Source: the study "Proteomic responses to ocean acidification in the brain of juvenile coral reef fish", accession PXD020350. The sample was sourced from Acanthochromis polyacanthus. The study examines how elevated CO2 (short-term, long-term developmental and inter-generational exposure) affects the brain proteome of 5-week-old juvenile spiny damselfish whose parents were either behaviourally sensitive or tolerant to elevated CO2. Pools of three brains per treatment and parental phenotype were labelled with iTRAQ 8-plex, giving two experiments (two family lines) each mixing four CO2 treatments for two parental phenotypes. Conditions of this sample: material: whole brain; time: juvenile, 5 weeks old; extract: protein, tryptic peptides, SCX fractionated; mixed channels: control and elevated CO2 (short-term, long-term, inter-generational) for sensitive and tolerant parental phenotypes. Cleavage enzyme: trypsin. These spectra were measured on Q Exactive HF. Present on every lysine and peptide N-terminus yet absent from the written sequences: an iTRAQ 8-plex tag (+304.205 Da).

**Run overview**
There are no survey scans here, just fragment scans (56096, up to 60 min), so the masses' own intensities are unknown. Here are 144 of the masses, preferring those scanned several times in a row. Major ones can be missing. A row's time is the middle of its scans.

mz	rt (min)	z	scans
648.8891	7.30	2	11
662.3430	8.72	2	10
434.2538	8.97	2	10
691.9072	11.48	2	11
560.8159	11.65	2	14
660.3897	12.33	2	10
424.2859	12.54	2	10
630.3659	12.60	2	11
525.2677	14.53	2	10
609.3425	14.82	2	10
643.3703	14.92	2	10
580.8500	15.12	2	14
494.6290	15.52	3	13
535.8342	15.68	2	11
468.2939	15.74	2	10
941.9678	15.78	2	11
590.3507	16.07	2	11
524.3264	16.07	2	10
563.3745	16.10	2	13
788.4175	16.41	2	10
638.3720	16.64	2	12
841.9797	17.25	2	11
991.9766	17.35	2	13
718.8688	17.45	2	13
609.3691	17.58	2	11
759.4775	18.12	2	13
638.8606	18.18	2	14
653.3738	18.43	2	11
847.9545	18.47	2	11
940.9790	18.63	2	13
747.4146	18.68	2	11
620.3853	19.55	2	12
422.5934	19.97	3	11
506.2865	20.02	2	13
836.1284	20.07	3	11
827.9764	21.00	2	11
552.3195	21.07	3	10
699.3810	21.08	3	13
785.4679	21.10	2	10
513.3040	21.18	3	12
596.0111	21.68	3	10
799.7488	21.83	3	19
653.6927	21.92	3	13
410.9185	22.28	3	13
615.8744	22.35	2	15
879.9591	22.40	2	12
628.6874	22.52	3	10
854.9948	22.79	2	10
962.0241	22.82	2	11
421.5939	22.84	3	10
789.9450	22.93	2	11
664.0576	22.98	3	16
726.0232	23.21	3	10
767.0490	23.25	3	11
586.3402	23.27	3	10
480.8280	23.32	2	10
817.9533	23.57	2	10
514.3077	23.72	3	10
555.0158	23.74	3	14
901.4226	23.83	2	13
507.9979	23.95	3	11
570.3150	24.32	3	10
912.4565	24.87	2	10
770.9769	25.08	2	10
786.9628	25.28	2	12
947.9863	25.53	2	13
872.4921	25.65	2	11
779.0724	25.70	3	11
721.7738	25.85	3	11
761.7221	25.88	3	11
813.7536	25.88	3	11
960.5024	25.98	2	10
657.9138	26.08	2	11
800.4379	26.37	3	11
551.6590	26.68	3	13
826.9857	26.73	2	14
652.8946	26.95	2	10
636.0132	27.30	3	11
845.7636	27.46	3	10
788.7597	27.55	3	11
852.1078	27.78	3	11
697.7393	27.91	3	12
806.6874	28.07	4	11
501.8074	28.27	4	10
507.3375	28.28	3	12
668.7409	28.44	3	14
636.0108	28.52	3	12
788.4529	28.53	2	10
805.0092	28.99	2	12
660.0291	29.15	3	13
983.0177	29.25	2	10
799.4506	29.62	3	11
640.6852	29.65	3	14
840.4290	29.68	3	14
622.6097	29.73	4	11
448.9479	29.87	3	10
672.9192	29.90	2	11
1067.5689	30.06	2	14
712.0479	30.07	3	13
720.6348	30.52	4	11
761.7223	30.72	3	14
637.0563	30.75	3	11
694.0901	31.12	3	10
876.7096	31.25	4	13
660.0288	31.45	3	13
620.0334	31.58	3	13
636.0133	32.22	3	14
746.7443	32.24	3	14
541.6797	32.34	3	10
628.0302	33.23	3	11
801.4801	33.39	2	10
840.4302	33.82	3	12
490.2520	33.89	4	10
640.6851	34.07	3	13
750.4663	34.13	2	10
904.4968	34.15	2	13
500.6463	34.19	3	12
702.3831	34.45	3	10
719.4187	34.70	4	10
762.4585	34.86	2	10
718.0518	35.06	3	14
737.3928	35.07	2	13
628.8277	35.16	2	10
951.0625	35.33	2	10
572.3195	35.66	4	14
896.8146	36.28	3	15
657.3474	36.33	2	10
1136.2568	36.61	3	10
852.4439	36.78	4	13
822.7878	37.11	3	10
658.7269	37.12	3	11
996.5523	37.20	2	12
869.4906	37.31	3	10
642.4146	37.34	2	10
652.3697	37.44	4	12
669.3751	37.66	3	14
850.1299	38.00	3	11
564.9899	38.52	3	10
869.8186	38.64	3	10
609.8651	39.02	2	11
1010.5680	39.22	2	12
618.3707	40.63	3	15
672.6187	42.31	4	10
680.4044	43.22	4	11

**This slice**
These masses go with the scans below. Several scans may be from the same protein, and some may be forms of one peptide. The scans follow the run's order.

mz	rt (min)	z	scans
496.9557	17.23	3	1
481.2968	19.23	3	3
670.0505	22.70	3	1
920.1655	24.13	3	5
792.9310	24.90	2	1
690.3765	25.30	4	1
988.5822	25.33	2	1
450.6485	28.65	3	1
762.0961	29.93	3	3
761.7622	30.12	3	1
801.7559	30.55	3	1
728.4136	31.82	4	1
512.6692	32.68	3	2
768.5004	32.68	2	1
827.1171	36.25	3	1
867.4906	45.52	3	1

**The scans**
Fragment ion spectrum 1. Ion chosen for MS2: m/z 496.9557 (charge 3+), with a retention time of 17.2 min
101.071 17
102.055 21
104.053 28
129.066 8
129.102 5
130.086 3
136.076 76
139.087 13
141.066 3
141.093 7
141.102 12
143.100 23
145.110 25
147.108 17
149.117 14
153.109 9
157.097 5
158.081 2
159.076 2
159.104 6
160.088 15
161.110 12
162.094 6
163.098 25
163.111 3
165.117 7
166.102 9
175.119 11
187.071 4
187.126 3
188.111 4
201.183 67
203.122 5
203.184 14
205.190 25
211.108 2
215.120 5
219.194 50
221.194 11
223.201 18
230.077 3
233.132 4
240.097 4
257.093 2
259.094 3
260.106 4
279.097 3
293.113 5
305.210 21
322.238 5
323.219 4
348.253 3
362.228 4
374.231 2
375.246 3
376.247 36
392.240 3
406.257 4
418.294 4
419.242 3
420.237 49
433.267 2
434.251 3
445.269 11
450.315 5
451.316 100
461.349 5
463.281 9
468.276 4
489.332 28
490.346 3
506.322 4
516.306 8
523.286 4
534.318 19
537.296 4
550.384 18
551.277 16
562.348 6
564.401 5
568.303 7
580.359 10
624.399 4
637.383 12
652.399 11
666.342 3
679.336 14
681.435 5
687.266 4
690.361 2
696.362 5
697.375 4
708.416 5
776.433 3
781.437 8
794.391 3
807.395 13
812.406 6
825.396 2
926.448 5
Likeliest peptide: ALYEAGEK (confident, 99%)
Protein: Annexin (A0A3Q1F7L2)
Assigned peaks: 451.32: y1, 580.36: y2, 637.38: y3, 708.42: y4, 376.25: b1, 489.33: b2, 652.40: b3, 781.44: b4, 562.35: y2-H2O, 348.25: a1, 624.40: a3, 102.06: E immonium, 136.08: Y immonium, 305.21: intact tag

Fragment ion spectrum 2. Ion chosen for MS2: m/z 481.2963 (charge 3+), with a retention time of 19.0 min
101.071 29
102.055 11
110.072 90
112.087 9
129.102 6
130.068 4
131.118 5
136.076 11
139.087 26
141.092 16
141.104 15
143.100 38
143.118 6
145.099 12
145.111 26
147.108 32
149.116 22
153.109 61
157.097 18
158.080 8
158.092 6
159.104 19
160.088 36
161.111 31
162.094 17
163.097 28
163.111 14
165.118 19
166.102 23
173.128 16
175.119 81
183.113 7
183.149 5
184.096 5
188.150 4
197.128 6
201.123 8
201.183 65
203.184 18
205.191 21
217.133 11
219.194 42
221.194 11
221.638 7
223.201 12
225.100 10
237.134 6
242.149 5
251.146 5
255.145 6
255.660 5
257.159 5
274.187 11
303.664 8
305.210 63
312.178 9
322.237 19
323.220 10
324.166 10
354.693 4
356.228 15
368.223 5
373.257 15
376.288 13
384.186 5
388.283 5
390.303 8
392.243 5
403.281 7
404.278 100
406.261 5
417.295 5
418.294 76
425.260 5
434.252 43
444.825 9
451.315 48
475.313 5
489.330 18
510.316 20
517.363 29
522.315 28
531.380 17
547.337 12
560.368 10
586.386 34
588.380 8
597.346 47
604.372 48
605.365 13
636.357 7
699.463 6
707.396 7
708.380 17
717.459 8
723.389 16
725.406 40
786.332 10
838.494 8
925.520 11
Likeliest peptide: VLSIQSHVVR (confident, 99%)
Protein: Pyridoxal kinase (A0A3Q1ELX2)
Assigned peaks: 175.12: y1, 274.19: y2, 373.26: y3, 510.32: y4, 255.66: y4^2, 597.35: y5, 725.41: y6, 838.49: y7, 925.52: y8, 404.28: b1, 517.36: b2, 158.09: y1-NH3, 257.16: y2-NH3, 356.23: y3-NH3, 707.40: y6-H2O, 708.38: y6-NH3, 354.69: y6-NH3^2, 586.39: b3-H2O, 699.46: b4-H2O, 376.29: a1, 324.17: int. SHV, 101.07: Q immonium, 110.07: H immonium, 112.09: R-NH3 immonium

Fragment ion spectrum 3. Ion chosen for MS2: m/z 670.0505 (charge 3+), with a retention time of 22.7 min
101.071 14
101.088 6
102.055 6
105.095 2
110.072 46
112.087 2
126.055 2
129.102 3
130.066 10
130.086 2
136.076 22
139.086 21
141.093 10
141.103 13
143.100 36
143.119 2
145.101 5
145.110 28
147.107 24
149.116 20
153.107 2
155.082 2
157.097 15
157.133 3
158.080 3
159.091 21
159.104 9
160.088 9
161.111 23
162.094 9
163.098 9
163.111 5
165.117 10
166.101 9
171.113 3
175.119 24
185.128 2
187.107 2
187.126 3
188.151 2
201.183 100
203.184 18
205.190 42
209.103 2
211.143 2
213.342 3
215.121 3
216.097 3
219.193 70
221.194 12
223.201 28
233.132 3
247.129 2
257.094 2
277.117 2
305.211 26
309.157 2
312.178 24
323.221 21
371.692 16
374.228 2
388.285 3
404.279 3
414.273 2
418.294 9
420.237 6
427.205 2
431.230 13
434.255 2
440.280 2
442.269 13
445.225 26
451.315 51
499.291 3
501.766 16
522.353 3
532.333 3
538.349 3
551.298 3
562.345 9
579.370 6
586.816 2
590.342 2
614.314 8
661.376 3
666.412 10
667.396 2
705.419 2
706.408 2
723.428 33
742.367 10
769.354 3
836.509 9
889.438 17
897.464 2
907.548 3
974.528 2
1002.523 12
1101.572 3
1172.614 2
Likeliest peptide: HGDQFLVALGSQK (confident, 99%)
Protein: Pyridoxal kinase (A0A3Q1ELX2)
Assigned peaks: 451.32: y1, 579.37: y2, 666.41: y3, 723.43: y4, 836.51: y5, 907.55: y6, 442.27: b1, 499.29: b2, 614.31: b3, 742.37: b4, 371.69: b4^2, 889.44: b5, 445.23: b5^2, 1002.52: b6, 501.77: b6^2, 1101.57: b7, 551.30: b7^2, 1172.61: b8, 586.82: b8^2, 562.35: y2-NH3, 705.42: y4-H2O, 706.41: y4-NH3, 414.27: a1, 974.53: a6, 101.07: Q immonium, 110.07: H immonium, 305.21: intact tag

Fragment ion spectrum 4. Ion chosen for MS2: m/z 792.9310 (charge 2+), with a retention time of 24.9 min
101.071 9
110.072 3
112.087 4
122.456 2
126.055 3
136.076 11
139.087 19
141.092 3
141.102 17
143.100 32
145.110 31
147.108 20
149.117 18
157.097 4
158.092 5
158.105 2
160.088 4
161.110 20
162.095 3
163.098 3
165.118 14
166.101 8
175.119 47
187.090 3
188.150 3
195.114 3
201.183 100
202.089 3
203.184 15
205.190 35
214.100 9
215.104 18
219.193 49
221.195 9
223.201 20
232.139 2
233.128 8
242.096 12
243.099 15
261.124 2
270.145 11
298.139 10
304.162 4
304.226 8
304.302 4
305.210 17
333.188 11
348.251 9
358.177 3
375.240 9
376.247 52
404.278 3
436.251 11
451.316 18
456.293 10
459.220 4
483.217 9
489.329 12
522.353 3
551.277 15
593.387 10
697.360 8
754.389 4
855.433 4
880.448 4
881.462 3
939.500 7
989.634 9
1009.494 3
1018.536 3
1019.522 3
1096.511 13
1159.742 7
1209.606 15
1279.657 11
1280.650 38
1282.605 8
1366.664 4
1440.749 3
Likeliest peptide: ALSEAYLAETGR (confident, 99%)
Protein: Annexin (A0A3Q1F7L2)
Assigned peaks: 175.12: y1, 232.14: y2, 333.19: y3, 880.45: y8, 1009.49: y9, 1096.51: y10, 1209.61: y11, 376.25: b1, 489.33: b2, 939.50: b6, 158.09: y1-NH3, 348.25: a1, 112.09: R-NH3 immonium, 136.08: Y immonium, 305.21: intact tag

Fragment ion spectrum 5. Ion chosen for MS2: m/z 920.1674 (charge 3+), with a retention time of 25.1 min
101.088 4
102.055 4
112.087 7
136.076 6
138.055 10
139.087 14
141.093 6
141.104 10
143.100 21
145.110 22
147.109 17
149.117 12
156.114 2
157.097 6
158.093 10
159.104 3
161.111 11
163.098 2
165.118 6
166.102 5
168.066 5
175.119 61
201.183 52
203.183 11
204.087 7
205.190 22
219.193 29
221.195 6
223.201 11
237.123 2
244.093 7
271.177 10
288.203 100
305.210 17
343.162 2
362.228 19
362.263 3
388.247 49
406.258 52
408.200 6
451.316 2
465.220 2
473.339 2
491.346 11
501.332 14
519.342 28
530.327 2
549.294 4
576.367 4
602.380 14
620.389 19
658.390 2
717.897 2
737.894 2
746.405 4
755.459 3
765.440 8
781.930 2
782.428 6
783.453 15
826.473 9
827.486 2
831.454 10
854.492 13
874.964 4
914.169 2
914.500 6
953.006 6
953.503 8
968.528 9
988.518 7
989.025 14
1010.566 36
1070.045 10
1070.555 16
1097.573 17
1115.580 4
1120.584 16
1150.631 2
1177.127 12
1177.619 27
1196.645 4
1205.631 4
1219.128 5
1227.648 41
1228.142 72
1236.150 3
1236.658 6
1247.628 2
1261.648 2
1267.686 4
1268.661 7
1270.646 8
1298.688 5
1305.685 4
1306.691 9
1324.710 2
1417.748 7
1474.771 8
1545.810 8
Likeliest peptide: TITYANEVAGPGNRPSPAQLELR (confident, 99%)
Protein: Pyridoxal kinase (A0A3Q1ELX2)
Assigned peaks: 175.12: y1, 288.20: y2, 530.33: y4, 658.39: y5, 826.47: y7, 1010.57: y9, 717.90: y13^2, 746.41: y14^2, 781.93: y15^2, 831.45: y16^2, 953.01: y18^2, 988.52: y19^2, 1070.05: y20^2, 1120.58: y21^2, 1177.13: y22^2, 406.26: b1, 519.34: b2, 620.39: b3, 783.45: b4, 854.49: b5, 968.53: b6, 1097.57: b7, 1196.65: b8, 1267.69: b9, 1324.71: b10, 874.96: b14^2, 1236.15: b21^2, 158.09: y1-NH3, 271.18: y2-NH3, 1417.75: y13-NH3, 1474.77: y14-NH3, 737.89: y14-NH3^2, 1545.81: y15-NH3, 501.33: b2-H2O, 602.38: b3-H2O, 765.44: b4-H2O, 1306.69: b10-H2O, 1227.65: b21-NH3^2, 491.35: a2, 755.46: a4, 914.17: prec-H2O^3, 914.50: prec-NH3^3, 244.09: int. NE, 343.16: int. NEV, 102.06: E immonium, 112.09: R-NH3 immonium, 136.08: Y immonium, 305.21: intact tag, 953.50: y18^2 isotope, 989.03: y19^2 isotope, 1070.56: y20^2 isotope, 1228.14: b21-NH3^2 isotope, 1236.66: b21^2 isotope

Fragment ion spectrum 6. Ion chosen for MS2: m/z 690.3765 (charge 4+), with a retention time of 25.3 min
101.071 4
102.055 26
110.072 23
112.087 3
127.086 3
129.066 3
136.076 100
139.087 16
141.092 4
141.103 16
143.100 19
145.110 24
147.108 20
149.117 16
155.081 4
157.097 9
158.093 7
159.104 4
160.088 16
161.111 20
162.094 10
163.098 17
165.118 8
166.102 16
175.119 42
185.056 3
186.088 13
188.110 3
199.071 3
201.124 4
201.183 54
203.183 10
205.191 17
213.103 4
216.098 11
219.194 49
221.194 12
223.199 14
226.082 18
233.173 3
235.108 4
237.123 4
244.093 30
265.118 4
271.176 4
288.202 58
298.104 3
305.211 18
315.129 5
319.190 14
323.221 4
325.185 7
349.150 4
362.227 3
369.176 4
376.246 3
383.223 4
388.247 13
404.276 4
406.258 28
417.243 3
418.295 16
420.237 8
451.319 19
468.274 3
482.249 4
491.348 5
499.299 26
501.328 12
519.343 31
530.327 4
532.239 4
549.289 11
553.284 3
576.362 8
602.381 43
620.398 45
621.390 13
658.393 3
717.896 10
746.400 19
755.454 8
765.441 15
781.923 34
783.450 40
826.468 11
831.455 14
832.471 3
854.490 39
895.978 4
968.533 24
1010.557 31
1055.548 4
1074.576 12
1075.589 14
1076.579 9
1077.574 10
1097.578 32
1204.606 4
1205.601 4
Same neutral mass as scan 5, at another charge and at about the same time. Recurring here: scan 5's y4, y5, y7, y9, y13^2, y14^2, y15^2 and y16^2.
Likeliest peptide: TITYANEVAGPGNRPSPAQLELR (confident, 99%)
Protein: Pyridoxal kinase (A0A3Q1ELX2)
Assigned peaks: 175.12: y1, 288.20: y2, 417.24: y3, 530.33: y4, 658.39: y5, 826.47: y7, 1010.56: y9, 717.90: y13^2, 746.40: y14^2, 781.92: y15^2, 831.46: y16^2, 895.98: y17^2, 406.26: b1, 519.34: b2, 620.40: b3, 783.45: b4, 854.49: b5, 968.53: b6, 1097.58: b7, 158.09: y1-NH3, 271.18: y2-NH3, 501.33: b2-H2O, 602.38: b3-H2O, 765.44: b4-H2O, 491.35: a2, 755.45: a4, 127.09: int. GP-CO, 129.07: int. AG, 155.08: int. GP, 186.09: int. AN, 216.10: int. NE-CO, 226.08: int. NE-H2O, 235.11: int. YA, 237.12: int. TY-CO, 244.09: int. NE, 265.12: int. TY, 315.13: int. ANE, 325.19: int. VAGP, 349.15: int. YAN, 101.07: Q immonium, 102.06: E immonium, 112.09: R-NH3 immonium, 136.08: Y immonium, 305.21: intact tag

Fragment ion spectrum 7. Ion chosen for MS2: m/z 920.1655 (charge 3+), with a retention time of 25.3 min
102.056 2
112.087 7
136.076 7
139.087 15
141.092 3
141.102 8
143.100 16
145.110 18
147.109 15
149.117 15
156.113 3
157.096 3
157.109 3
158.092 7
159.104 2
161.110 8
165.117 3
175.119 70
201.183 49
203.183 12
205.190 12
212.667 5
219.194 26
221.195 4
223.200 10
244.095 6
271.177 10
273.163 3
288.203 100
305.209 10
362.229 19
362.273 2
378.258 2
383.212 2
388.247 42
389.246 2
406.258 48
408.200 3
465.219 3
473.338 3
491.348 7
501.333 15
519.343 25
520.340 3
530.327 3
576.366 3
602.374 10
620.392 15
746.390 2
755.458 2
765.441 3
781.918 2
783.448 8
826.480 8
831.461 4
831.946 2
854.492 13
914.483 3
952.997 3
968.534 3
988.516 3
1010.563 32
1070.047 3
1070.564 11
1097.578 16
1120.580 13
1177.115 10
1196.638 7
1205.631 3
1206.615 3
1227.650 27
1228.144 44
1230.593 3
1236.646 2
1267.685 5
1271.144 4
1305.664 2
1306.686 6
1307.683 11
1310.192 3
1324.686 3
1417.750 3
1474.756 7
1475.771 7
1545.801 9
The same neutral mass as scan 6, at another charge and at about the same time. Shared peaks include that scan's b7, y1, y2, y4, y7, y9, y15^2 and y16^2.
Likeliest peptide: TITYANEVAGPGNRPSPAQLELR (confident, 99%)
Protein: Pyridoxal kinase (A0A3Q1ELX2)
Assigned peaks: 175.12: y1, 288.20: y2, 530.33: y4, 826.48: y7, 1010.56: y9, 781.92: y15^2, 831.46: y16^2, 953.00: y18^2, 988.52: y19^2, 1070.05: y20^2, 1120.58: y21^2, 1177.12: y22^2, 406.26: b1, 519.34: b2, 620.39: b3, 783.45: b4, 854.49: b5, 968.53: b6, 1097.58: b7, 1196.64: b8, 1267.69: b9, 1324.69: b10, 157.11: y1-H2O, 158.09: y1-NH3, 271.18: y2-NH3, 1417.75: y13-NH3, 1474.76: y14-NH3, 1545.80: y15-NH3, 501.33: b2-H2O, 602.37: b3-H2O, 765.44: b4-H2O, 1306.69: b10-H2O, 1307.68: b10-NH3, 378.26: a1, 491.35: a2, 755.46: a4, 914.48: prec-NH3^3, 244.10: int. NE, 102.06: E immonium, 112.09: R-NH3 immonium, 136.08: Y immonium, 1475.77: y14-NH3 isotope

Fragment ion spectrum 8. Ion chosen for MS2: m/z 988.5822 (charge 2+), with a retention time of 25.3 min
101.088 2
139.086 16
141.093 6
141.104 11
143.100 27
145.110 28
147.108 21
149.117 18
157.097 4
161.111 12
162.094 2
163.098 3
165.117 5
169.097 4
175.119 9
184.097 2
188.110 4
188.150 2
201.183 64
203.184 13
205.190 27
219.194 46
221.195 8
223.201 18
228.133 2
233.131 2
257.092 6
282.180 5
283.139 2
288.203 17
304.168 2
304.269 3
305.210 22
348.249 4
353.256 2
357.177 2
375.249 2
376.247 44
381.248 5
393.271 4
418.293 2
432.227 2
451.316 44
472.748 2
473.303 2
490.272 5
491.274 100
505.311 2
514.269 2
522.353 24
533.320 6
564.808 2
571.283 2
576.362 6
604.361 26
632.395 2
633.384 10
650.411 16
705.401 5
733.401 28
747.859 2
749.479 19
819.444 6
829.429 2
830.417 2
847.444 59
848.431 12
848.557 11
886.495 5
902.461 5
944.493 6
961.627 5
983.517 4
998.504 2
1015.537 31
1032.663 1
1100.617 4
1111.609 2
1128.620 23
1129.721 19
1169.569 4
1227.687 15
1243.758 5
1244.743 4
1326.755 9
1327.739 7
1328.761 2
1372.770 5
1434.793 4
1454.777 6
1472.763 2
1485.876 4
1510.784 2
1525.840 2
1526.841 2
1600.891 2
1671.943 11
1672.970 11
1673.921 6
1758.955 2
Likeliest peptide: ADIENPAIVVQAK (confident, 99%)
Protein: Pyridoxal kinase (A0A3Q1ELX2)
Assigned peaks: 451.32: y1, 522.35: y2, 650.41: y3, 749.48: y4, 848.56: y5, 961.63: y6, 1032.66: y7, 1129.72: y8, 1243.76: y9, 1485.88: y11, 1600.89: y12, 376.25: b1, 491.27: b2, 604.36: b3, 733.40: b4, 847.44: b5, 944.49: b6, 1015.54: b7, 1128.62: b8, 1227.69: b9, 1326.76: b10, 1525.84: b12, 633.38: y3-NH3, 829.43: b5-H2O, 830.42: b5-NH3, 998.50: b7-NH3, 1111.61: b8-NH3, 348.25: a1, 576.36: a3, 705.40: a4, 819.44: a5, 1100.62: a8, 169.10: int. PA, 228.13: int. VQ, 282.18: int. PAI, 283.14: int. NPA, 357.18: int. IEN, 381.25: int. PAIV, 305.21: intact tag, 1526.84: b12 isotope

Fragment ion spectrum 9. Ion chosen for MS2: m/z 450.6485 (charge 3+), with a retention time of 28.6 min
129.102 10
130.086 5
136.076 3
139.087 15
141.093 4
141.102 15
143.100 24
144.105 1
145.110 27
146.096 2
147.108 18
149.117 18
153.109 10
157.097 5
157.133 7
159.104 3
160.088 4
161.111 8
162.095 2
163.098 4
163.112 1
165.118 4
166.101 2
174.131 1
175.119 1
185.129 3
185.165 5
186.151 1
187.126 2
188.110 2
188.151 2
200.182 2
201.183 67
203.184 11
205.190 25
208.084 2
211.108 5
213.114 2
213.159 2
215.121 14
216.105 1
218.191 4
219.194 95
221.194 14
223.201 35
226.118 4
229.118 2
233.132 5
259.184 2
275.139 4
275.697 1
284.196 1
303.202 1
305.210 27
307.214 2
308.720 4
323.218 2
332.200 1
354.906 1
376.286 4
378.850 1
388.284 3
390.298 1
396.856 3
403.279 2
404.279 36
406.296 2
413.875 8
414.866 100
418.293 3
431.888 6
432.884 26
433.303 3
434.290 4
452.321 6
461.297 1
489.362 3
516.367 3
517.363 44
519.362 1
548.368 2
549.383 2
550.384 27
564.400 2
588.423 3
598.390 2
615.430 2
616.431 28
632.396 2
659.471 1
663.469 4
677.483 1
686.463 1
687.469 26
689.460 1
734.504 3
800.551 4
Likeliest peptide: VLVAIVK (confident, 99%)
Protein: Annexin (A0A3Q1F7L2)
Assigned peaks: 550.38: y2, 275.70: y2^2, 663.47: y3, 734.50: y4, 404.28: b1, 517.36: b2, 616.43: b3, 687.47: b4, 800.55: b5, 433.30: y1-H2O, 434.29: y1-NH3, 376.29: a1, 659.47: a4, 284.20: int. LVA, 305.21: intact tag

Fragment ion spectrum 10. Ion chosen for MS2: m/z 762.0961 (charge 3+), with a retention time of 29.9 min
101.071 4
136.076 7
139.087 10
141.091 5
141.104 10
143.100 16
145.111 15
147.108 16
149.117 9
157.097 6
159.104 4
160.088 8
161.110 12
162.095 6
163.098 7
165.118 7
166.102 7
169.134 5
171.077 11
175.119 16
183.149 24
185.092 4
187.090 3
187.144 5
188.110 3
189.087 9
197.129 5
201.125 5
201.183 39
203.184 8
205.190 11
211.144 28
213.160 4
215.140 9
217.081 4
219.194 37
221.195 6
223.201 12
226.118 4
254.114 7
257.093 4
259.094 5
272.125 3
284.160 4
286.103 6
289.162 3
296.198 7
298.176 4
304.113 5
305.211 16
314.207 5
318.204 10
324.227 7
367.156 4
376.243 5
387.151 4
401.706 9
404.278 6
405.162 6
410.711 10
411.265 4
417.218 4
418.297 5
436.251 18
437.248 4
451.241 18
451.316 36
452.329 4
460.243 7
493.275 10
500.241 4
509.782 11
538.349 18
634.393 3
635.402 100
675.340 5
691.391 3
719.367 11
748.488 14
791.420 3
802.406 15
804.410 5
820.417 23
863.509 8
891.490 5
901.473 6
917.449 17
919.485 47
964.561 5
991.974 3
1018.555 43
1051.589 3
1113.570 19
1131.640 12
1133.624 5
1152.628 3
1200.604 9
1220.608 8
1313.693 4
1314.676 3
Likeliest peptide: MGPETVVLTSTDLPSK at M+1 (confident, 99%)
Protein: Pyridoxal kinase (A0A3Q1ELX2)
Assigned peaks: 451.32: y1, 538.35: y2, 635.40: y3, 318.20: y3^2, 748.49: y4, 863.51: y5, 964.56: y6, 1051.59: y7, 1152.63: y8, 436.25: b1, 493.28: b2, 719.37: b4, 820.42: b5, 919.49: b6, 1018.56: b7, 1131.64: b8, 802.41: b5-H2O, 901.47: b6-H2O, 891.49: a6, 286.10: int. STD-H2O, 296.20: int. VLT-H2O, 298.18: int. LPS, 304.11: int. STD, 314.21: int. VLT, 405.16: int. TSTD, 305.21: intact tag

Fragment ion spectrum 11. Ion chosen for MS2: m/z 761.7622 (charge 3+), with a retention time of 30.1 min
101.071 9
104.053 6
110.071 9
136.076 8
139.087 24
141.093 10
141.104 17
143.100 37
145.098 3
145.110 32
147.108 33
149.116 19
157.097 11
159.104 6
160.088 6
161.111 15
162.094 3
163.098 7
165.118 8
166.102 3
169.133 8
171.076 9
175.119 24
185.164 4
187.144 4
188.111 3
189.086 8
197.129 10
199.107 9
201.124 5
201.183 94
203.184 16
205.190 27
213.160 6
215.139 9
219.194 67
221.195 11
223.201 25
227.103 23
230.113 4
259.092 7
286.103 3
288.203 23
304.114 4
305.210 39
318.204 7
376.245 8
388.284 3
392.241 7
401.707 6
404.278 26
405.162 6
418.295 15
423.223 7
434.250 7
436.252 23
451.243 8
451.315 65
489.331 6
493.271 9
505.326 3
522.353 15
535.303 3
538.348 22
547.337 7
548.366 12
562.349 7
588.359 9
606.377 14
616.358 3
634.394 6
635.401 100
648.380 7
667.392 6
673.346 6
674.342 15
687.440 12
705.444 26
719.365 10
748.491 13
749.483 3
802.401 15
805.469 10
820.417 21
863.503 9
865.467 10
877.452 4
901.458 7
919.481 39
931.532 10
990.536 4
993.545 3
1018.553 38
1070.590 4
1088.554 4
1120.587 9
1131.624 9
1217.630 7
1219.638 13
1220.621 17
Likeliest peptide: MGPETVVLTSTDLPSK (confident, 99%)
Protein: Pyridoxal kinase (A0A3Q1ELX2)
Assigned peaks: 451.32: y1, 538.35: y2, 635.40: y3, 318.20: y3^2, 748.49: y4, 863.50: y5, 436.25: b1, 493.27: b2, 719.37: b4, 820.42: b5, 919.48: b6, 1018.55: b7, 1131.62: b8, 802.40: b5-H2O, 286.10: int. STD-H2O, 304.11: int. STD, 405.16: int. TSTD, 104.05: M immonium, 305.21: intact tag

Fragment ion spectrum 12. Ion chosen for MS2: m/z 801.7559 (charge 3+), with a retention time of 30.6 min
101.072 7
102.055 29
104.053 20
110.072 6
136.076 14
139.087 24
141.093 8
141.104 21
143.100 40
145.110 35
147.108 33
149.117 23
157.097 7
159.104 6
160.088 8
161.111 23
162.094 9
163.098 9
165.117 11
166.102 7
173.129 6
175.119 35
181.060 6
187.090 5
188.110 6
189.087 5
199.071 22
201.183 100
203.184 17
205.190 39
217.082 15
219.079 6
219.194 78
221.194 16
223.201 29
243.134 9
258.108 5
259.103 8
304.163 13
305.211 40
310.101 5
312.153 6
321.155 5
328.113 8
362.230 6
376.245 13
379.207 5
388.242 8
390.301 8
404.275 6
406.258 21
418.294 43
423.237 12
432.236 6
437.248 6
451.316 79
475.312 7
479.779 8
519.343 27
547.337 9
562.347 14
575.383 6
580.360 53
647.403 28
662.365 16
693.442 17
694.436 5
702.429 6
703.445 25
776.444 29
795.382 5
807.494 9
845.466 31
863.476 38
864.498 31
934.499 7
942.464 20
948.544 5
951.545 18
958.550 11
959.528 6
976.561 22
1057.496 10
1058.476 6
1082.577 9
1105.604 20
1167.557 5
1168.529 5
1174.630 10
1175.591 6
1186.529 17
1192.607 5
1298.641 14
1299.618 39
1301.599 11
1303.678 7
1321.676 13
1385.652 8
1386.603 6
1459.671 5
Likeliest peptide: TLQESIESEMSGNLEK (confident, 99%)
Protein: Annexin (A0A3Q1F7L2)
Assigned peaks: 451.32: y1, 580.36: y2, 693.44: y3, 807.49: y4, 864.50: y5, 951.55: y6, 1082.58: y7, 1298.64: y9, 406.26: b1, 519.34: b2, 647.40: b3, 776.44: b4, 863.48: b5, 976.56: b6, 1105.60: b7, 1321.68: b9, 562.35: y2-H2O, 845.47: b5-H2O, 958.55: b6-H2O, 959.53: b6-NH3, 1174.63: b8-H2O, 1303.68: b9-H2O, 259.10: int. SGN, 101.07: Q immonium, 102.06: E immonium, 104.05: M immonium, 305.21: intact tag

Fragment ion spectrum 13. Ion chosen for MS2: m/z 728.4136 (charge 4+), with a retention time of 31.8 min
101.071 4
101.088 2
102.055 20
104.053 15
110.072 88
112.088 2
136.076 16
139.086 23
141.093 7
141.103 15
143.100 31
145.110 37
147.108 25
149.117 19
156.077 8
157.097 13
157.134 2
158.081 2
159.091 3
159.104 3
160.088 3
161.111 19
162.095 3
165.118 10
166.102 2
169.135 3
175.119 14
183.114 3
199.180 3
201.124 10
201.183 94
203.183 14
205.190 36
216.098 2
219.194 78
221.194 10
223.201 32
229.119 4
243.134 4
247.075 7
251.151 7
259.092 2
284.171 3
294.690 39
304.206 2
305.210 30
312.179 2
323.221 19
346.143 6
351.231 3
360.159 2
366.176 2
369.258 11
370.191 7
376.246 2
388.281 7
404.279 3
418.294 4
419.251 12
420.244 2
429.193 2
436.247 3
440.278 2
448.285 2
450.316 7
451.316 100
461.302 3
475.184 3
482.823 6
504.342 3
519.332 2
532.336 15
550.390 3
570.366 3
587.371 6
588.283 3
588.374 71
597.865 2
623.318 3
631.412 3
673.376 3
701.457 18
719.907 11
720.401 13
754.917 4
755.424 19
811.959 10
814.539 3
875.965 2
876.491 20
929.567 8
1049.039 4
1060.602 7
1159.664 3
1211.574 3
Likeliest peptide: KINTEEDAIEVMDLLHK (confident, 99%)
Protein: Pyridoxal kinase (A0A3Q1ELX2)
Assigned peaks: 451.32: y1, 588.37: y2, 294.69: y2^2, 701.46: y3, 351.23: y3^2, 814.54: y4, 929.57: y5, 1060.60: y6, 1159.66: y7, 369.26: b1^2, 482.82: b3^2, 597.87: b5^2, 719.91: b7^2, 755.42: b8^2, 811.96: b9^2, 876.49: b10^2, 1049.04: b13^2, 570.37: y2-H2O, 346.14: int. VMD, 360.16: int. EVM, 429.19: int. EDAI, 475.18: int. EVMD, 102.06: E immonium, 104.05: M immonium, 110.07: H immonium, 305.21: intact tag

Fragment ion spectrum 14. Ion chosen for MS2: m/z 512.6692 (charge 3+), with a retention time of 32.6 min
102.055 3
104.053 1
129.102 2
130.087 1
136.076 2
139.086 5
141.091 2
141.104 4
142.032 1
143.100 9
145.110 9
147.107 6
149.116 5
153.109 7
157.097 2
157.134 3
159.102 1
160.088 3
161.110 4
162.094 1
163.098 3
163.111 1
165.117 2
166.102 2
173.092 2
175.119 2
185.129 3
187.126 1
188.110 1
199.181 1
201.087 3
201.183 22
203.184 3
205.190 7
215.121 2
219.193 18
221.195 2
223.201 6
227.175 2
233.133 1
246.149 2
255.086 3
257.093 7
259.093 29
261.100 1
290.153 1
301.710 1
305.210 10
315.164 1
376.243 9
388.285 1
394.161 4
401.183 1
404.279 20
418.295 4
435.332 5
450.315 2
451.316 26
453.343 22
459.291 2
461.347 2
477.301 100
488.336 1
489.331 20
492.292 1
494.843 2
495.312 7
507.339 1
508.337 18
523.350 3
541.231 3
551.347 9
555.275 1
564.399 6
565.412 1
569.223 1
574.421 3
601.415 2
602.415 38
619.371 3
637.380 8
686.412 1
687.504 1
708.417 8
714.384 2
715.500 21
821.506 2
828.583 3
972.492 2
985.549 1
Likeliest peptide: ALLILAEGK (confident, 99%)
Protein: Annexin (A0A3Q1F7L2)
Assigned peaks: 451.32: y1, 508.34: y2, 637.38: y3, 708.42: y4, 821.51: y5, 489.33: b2, 602.42: b3, 715.50: b4, 828.58: b5, 619.37: y3-H2O, 574.42: a3, 687.50: a4, 453.34: int. LLIL, 102.06: E immonium, 305.21: intact tag

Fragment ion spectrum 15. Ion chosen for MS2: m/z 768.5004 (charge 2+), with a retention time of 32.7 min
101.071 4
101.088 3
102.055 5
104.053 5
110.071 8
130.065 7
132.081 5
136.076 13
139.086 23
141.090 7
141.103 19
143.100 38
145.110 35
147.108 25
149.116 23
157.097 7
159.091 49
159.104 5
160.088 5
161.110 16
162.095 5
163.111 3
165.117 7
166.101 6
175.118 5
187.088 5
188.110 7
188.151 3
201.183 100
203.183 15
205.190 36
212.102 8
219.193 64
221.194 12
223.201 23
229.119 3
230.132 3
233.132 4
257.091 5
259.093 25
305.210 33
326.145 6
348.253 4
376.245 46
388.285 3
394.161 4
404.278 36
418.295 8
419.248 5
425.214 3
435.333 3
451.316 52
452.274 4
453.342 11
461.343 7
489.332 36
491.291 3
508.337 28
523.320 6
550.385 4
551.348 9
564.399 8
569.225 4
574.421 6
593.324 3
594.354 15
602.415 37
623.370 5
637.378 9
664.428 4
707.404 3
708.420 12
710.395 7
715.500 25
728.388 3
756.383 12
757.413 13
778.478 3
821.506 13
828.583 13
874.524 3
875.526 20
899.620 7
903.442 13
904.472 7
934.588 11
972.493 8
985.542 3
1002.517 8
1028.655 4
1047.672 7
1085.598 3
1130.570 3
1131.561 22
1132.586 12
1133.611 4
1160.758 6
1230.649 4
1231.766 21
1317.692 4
The same neutral mass as scan 14, at another charge and at about the same time. Shared peaks include scan 14's b3, b4, b5, y1, y2, y3, y4 and y5.
Likeliest peptide: ALLILAEGK (confident, 99%)
Protein: Annexin (A0A3Q1F7L2)
Assigned peaks: 451.32: y1, 508.34: y2, 637.38: y3, 708.42: y4, 821.51: y5, 934.59: y6, 1047.67: y7, 1160.76: y8, 376.25: b1, 489.33: b2, 602.42: b3, 715.50: b4, 828.58: b5, 899.62: b6, 1028.66: b7, 348.25: a1, 461.34: a2, 574.42: a3, 453.34: int. LLIL, 102.06: E immonium, 305.21: intact tag
Further peaks fit a co-eluting peptide: NSSYFVEWIPNNVK, 3+, precursor 769.08. Ions: 550.39: y2, 664.43: y3, 756.38: b4, 875.53: y5, 903.44: b5, 1002.52: b6, 1131.56: b7

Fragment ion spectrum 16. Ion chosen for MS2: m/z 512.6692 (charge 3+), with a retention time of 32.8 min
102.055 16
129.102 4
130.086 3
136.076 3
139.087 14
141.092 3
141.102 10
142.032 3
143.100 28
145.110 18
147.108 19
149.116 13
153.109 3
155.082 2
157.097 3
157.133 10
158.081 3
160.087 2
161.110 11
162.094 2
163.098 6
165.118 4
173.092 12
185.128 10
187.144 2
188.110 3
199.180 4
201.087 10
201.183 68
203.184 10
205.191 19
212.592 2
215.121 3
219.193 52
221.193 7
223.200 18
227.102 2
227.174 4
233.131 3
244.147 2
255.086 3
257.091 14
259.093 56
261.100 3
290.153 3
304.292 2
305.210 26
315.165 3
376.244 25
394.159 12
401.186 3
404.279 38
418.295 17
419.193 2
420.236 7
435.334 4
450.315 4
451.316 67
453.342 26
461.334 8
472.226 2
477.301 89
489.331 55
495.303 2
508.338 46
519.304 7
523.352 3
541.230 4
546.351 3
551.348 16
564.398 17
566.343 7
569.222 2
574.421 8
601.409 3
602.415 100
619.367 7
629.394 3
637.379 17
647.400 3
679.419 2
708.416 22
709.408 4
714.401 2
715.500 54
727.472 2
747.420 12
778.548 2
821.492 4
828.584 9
Same precursor as scan 14 and at about the same time. Shared peaks include that scan's b3, b4, b5, y1, y2, y3, y4 and y5.
Likeliest peptide: ALLILAEGK (confident, 99%)
Protein: Annexin (A0A3Q1F7L2)
Assigned peaks: 451.32: y1, 508.34: y2, 637.38: y3, 708.42: y4, 821.49: y5, 376.24: b1, 489.33: b2, 602.42: b3, 715.50: b4, 828.58: b5, 619.37: y3-H2O, 461.33: a2, 574.42: a3, 453.34: int. LLIL, 102.06: E immonium, 305.21: intact tag

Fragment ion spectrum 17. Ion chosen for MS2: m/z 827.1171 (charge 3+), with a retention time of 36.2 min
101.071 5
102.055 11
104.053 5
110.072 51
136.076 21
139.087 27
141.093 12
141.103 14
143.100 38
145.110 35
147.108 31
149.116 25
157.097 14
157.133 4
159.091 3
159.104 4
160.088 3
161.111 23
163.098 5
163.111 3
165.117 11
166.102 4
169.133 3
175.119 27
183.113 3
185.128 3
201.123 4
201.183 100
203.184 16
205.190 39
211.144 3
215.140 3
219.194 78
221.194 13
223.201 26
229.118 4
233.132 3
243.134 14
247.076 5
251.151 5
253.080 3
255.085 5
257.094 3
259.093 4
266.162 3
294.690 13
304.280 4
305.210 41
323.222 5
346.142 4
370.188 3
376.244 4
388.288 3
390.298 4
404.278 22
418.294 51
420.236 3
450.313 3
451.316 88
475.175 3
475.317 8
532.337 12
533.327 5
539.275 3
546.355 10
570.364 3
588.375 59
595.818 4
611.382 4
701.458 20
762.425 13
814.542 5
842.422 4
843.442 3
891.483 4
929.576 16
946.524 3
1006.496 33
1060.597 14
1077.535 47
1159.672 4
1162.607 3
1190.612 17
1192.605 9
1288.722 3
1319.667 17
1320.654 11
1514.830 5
Likeliest peptide: INTEEDAIEVMDLLHK at M+1 (confident, 99%)
Protein: Pyridoxal kinase (A0A3Q1ELX2)
Assigned peaks: 451.32: y1, 588.38: y2, 294.69: y2^2, 701.46: y3, 814.54: y4, 929.58: y5, 1060.60: y6, 1159.67: y7, 1288.72: y8, 418.29: b1, 532.34: b2, 762.43: b4, 891.48: b5, 1006.50: b6, 1077.54: b7, 1190.61: b8, 1319.67: b9, 570.36: y2-H2O, 390.30: a1, 346.14: int. VMD, 102.06: E immonium, 104.05: M immonium, 110.07: H immonium, 305.21: intact tag

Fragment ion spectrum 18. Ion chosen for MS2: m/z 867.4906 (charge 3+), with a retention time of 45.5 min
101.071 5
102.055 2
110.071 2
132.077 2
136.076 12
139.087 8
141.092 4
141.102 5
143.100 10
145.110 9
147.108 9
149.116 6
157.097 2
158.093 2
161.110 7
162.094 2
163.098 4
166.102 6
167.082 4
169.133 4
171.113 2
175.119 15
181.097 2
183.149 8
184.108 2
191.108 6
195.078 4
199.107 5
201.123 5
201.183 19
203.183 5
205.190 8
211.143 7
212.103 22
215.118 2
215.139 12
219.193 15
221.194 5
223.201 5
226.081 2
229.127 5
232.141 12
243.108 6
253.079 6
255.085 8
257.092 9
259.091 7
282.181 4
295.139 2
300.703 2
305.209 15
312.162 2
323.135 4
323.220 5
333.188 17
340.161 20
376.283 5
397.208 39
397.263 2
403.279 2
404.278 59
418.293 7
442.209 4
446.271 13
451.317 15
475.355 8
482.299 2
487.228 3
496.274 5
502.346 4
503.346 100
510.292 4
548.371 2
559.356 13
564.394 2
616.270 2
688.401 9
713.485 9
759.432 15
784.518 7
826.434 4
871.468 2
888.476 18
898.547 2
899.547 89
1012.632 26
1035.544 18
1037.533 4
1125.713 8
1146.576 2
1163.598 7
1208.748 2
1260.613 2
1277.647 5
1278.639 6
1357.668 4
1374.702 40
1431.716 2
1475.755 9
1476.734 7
Likeliest peptide: VVPLADILTPNQFEAELLTGR (confident, 99%)
Protein: Pyridoxal kinase (A0A3Q1ELX2)
Assigned peaks: 175.12: y1, 232.14: y2, 333.19: y3, 446.27: y4, 559.36: y5, 688.40: y6, 759.43: y7, 888.48: y8, 1035.54: y9, 1163.60: y10, 1277.65: y11, 1374.70: y12, 1475.76: y13, 404.28: b1, 503.35: b2, 713.49: b4, 784.52: b5, 899.55: b6, 1012.63: b7, 1125.71: b8, 158.09: y1-NH3, 215.12: y2-NH3, 1146.58: y10-NH3, 1260.61: y11-NH3, 1357.67: y12-NH3, 1208.75: b9-H2O, 376.28: a1, 475.36: a2, 171.11: int. TP-CO, 181.10: int. TP-H2O, 183.15: int. PL-CO, 184.11: int. PN-CO, 199.11: int. TP, 211.14: int. PL, 212.10: int. PN, 215.14: int. LT, 243.11: int. NQ, 282.18: int. PLA, 340.16: int. PNQ, 397.21: int. PLAD, 487.23: int. PNQF, 510.29: int. PLADI, 616.27: int. PNQFE, 101.07: Q immonium, 102.06: E immonium, 305.21: intact tag

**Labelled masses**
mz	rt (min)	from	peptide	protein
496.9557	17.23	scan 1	ALYEAGEK	Annexin (A0A3Q1F7L2)
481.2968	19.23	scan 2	VLSIQSHVVR	Pyridoxal kinase (A0A3Q1ELX2)
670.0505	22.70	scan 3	HGDQFLVALGSQK	Pyridoxal kinase (A0A3Q1ELX2)
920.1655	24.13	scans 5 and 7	TITYANEVAGPGNRPSPAQLELR	Pyridoxal kinase (A0A3Q1ELX2)
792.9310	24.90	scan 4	ALSEAYLAETGR	Annexin (A0A3Q1F7L2)
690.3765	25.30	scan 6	TITYANEVAGPGNRPSPAQLELR	Pyridoxal kinase (A0A3Q1ELX2)
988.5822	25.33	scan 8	ADIENPAIVVQAK	Pyridoxal kinase (A0A3Q1ELX2)
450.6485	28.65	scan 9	VLVAIVK	Annexin (A0A3Q1F7L2)
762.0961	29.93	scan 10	MGPETVVLTSTDLPSK at M+1	Pyridoxal kinase (A0A3Q1ELX2)
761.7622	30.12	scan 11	MGPETVVLTSTDLPSK	Pyridoxal kinase (A0A3Q1ELX2)
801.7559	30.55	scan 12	TLQESIESEMSGNLEK	Annexin (A0A3Q1F7L2)
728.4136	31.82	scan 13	KINTEEDAIEVMDLLHK	Pyridoxal kinase (A0A3Q1ELX2)
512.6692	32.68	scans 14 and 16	ALLILAEGK	Annexin (A0A3Q1F7L2)
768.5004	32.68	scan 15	ALLILAEGK	Annexin (A0A3Q1F7L2)
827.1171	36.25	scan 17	INTEEDAIEVMDLLHK at M+1	Pyridoxal kinase (A0A3Q1ELX2)
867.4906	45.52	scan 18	VVPLADILTPNQFEAELLTGR	Pyridoxal kinase (A0A3Q1ELX2)

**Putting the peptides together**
- Scans 1, 4, 9, 12, 14, 15 and 16: 5 peptides of Annexin (A0A3Q1F7L2). These scans cover residues 143-154, 171-179, 197-204 and 239-261 of its 339 residues.
- Scans 2, 3, 5, 6, 7, 8, 10, 11, 13, 17 and 18: 8 peptides of Pyridoxal kinase (A0A3Q1ELX2). These scans cover residues 5-14, 134-200, 264-286 and 292-304 of its 310 residues.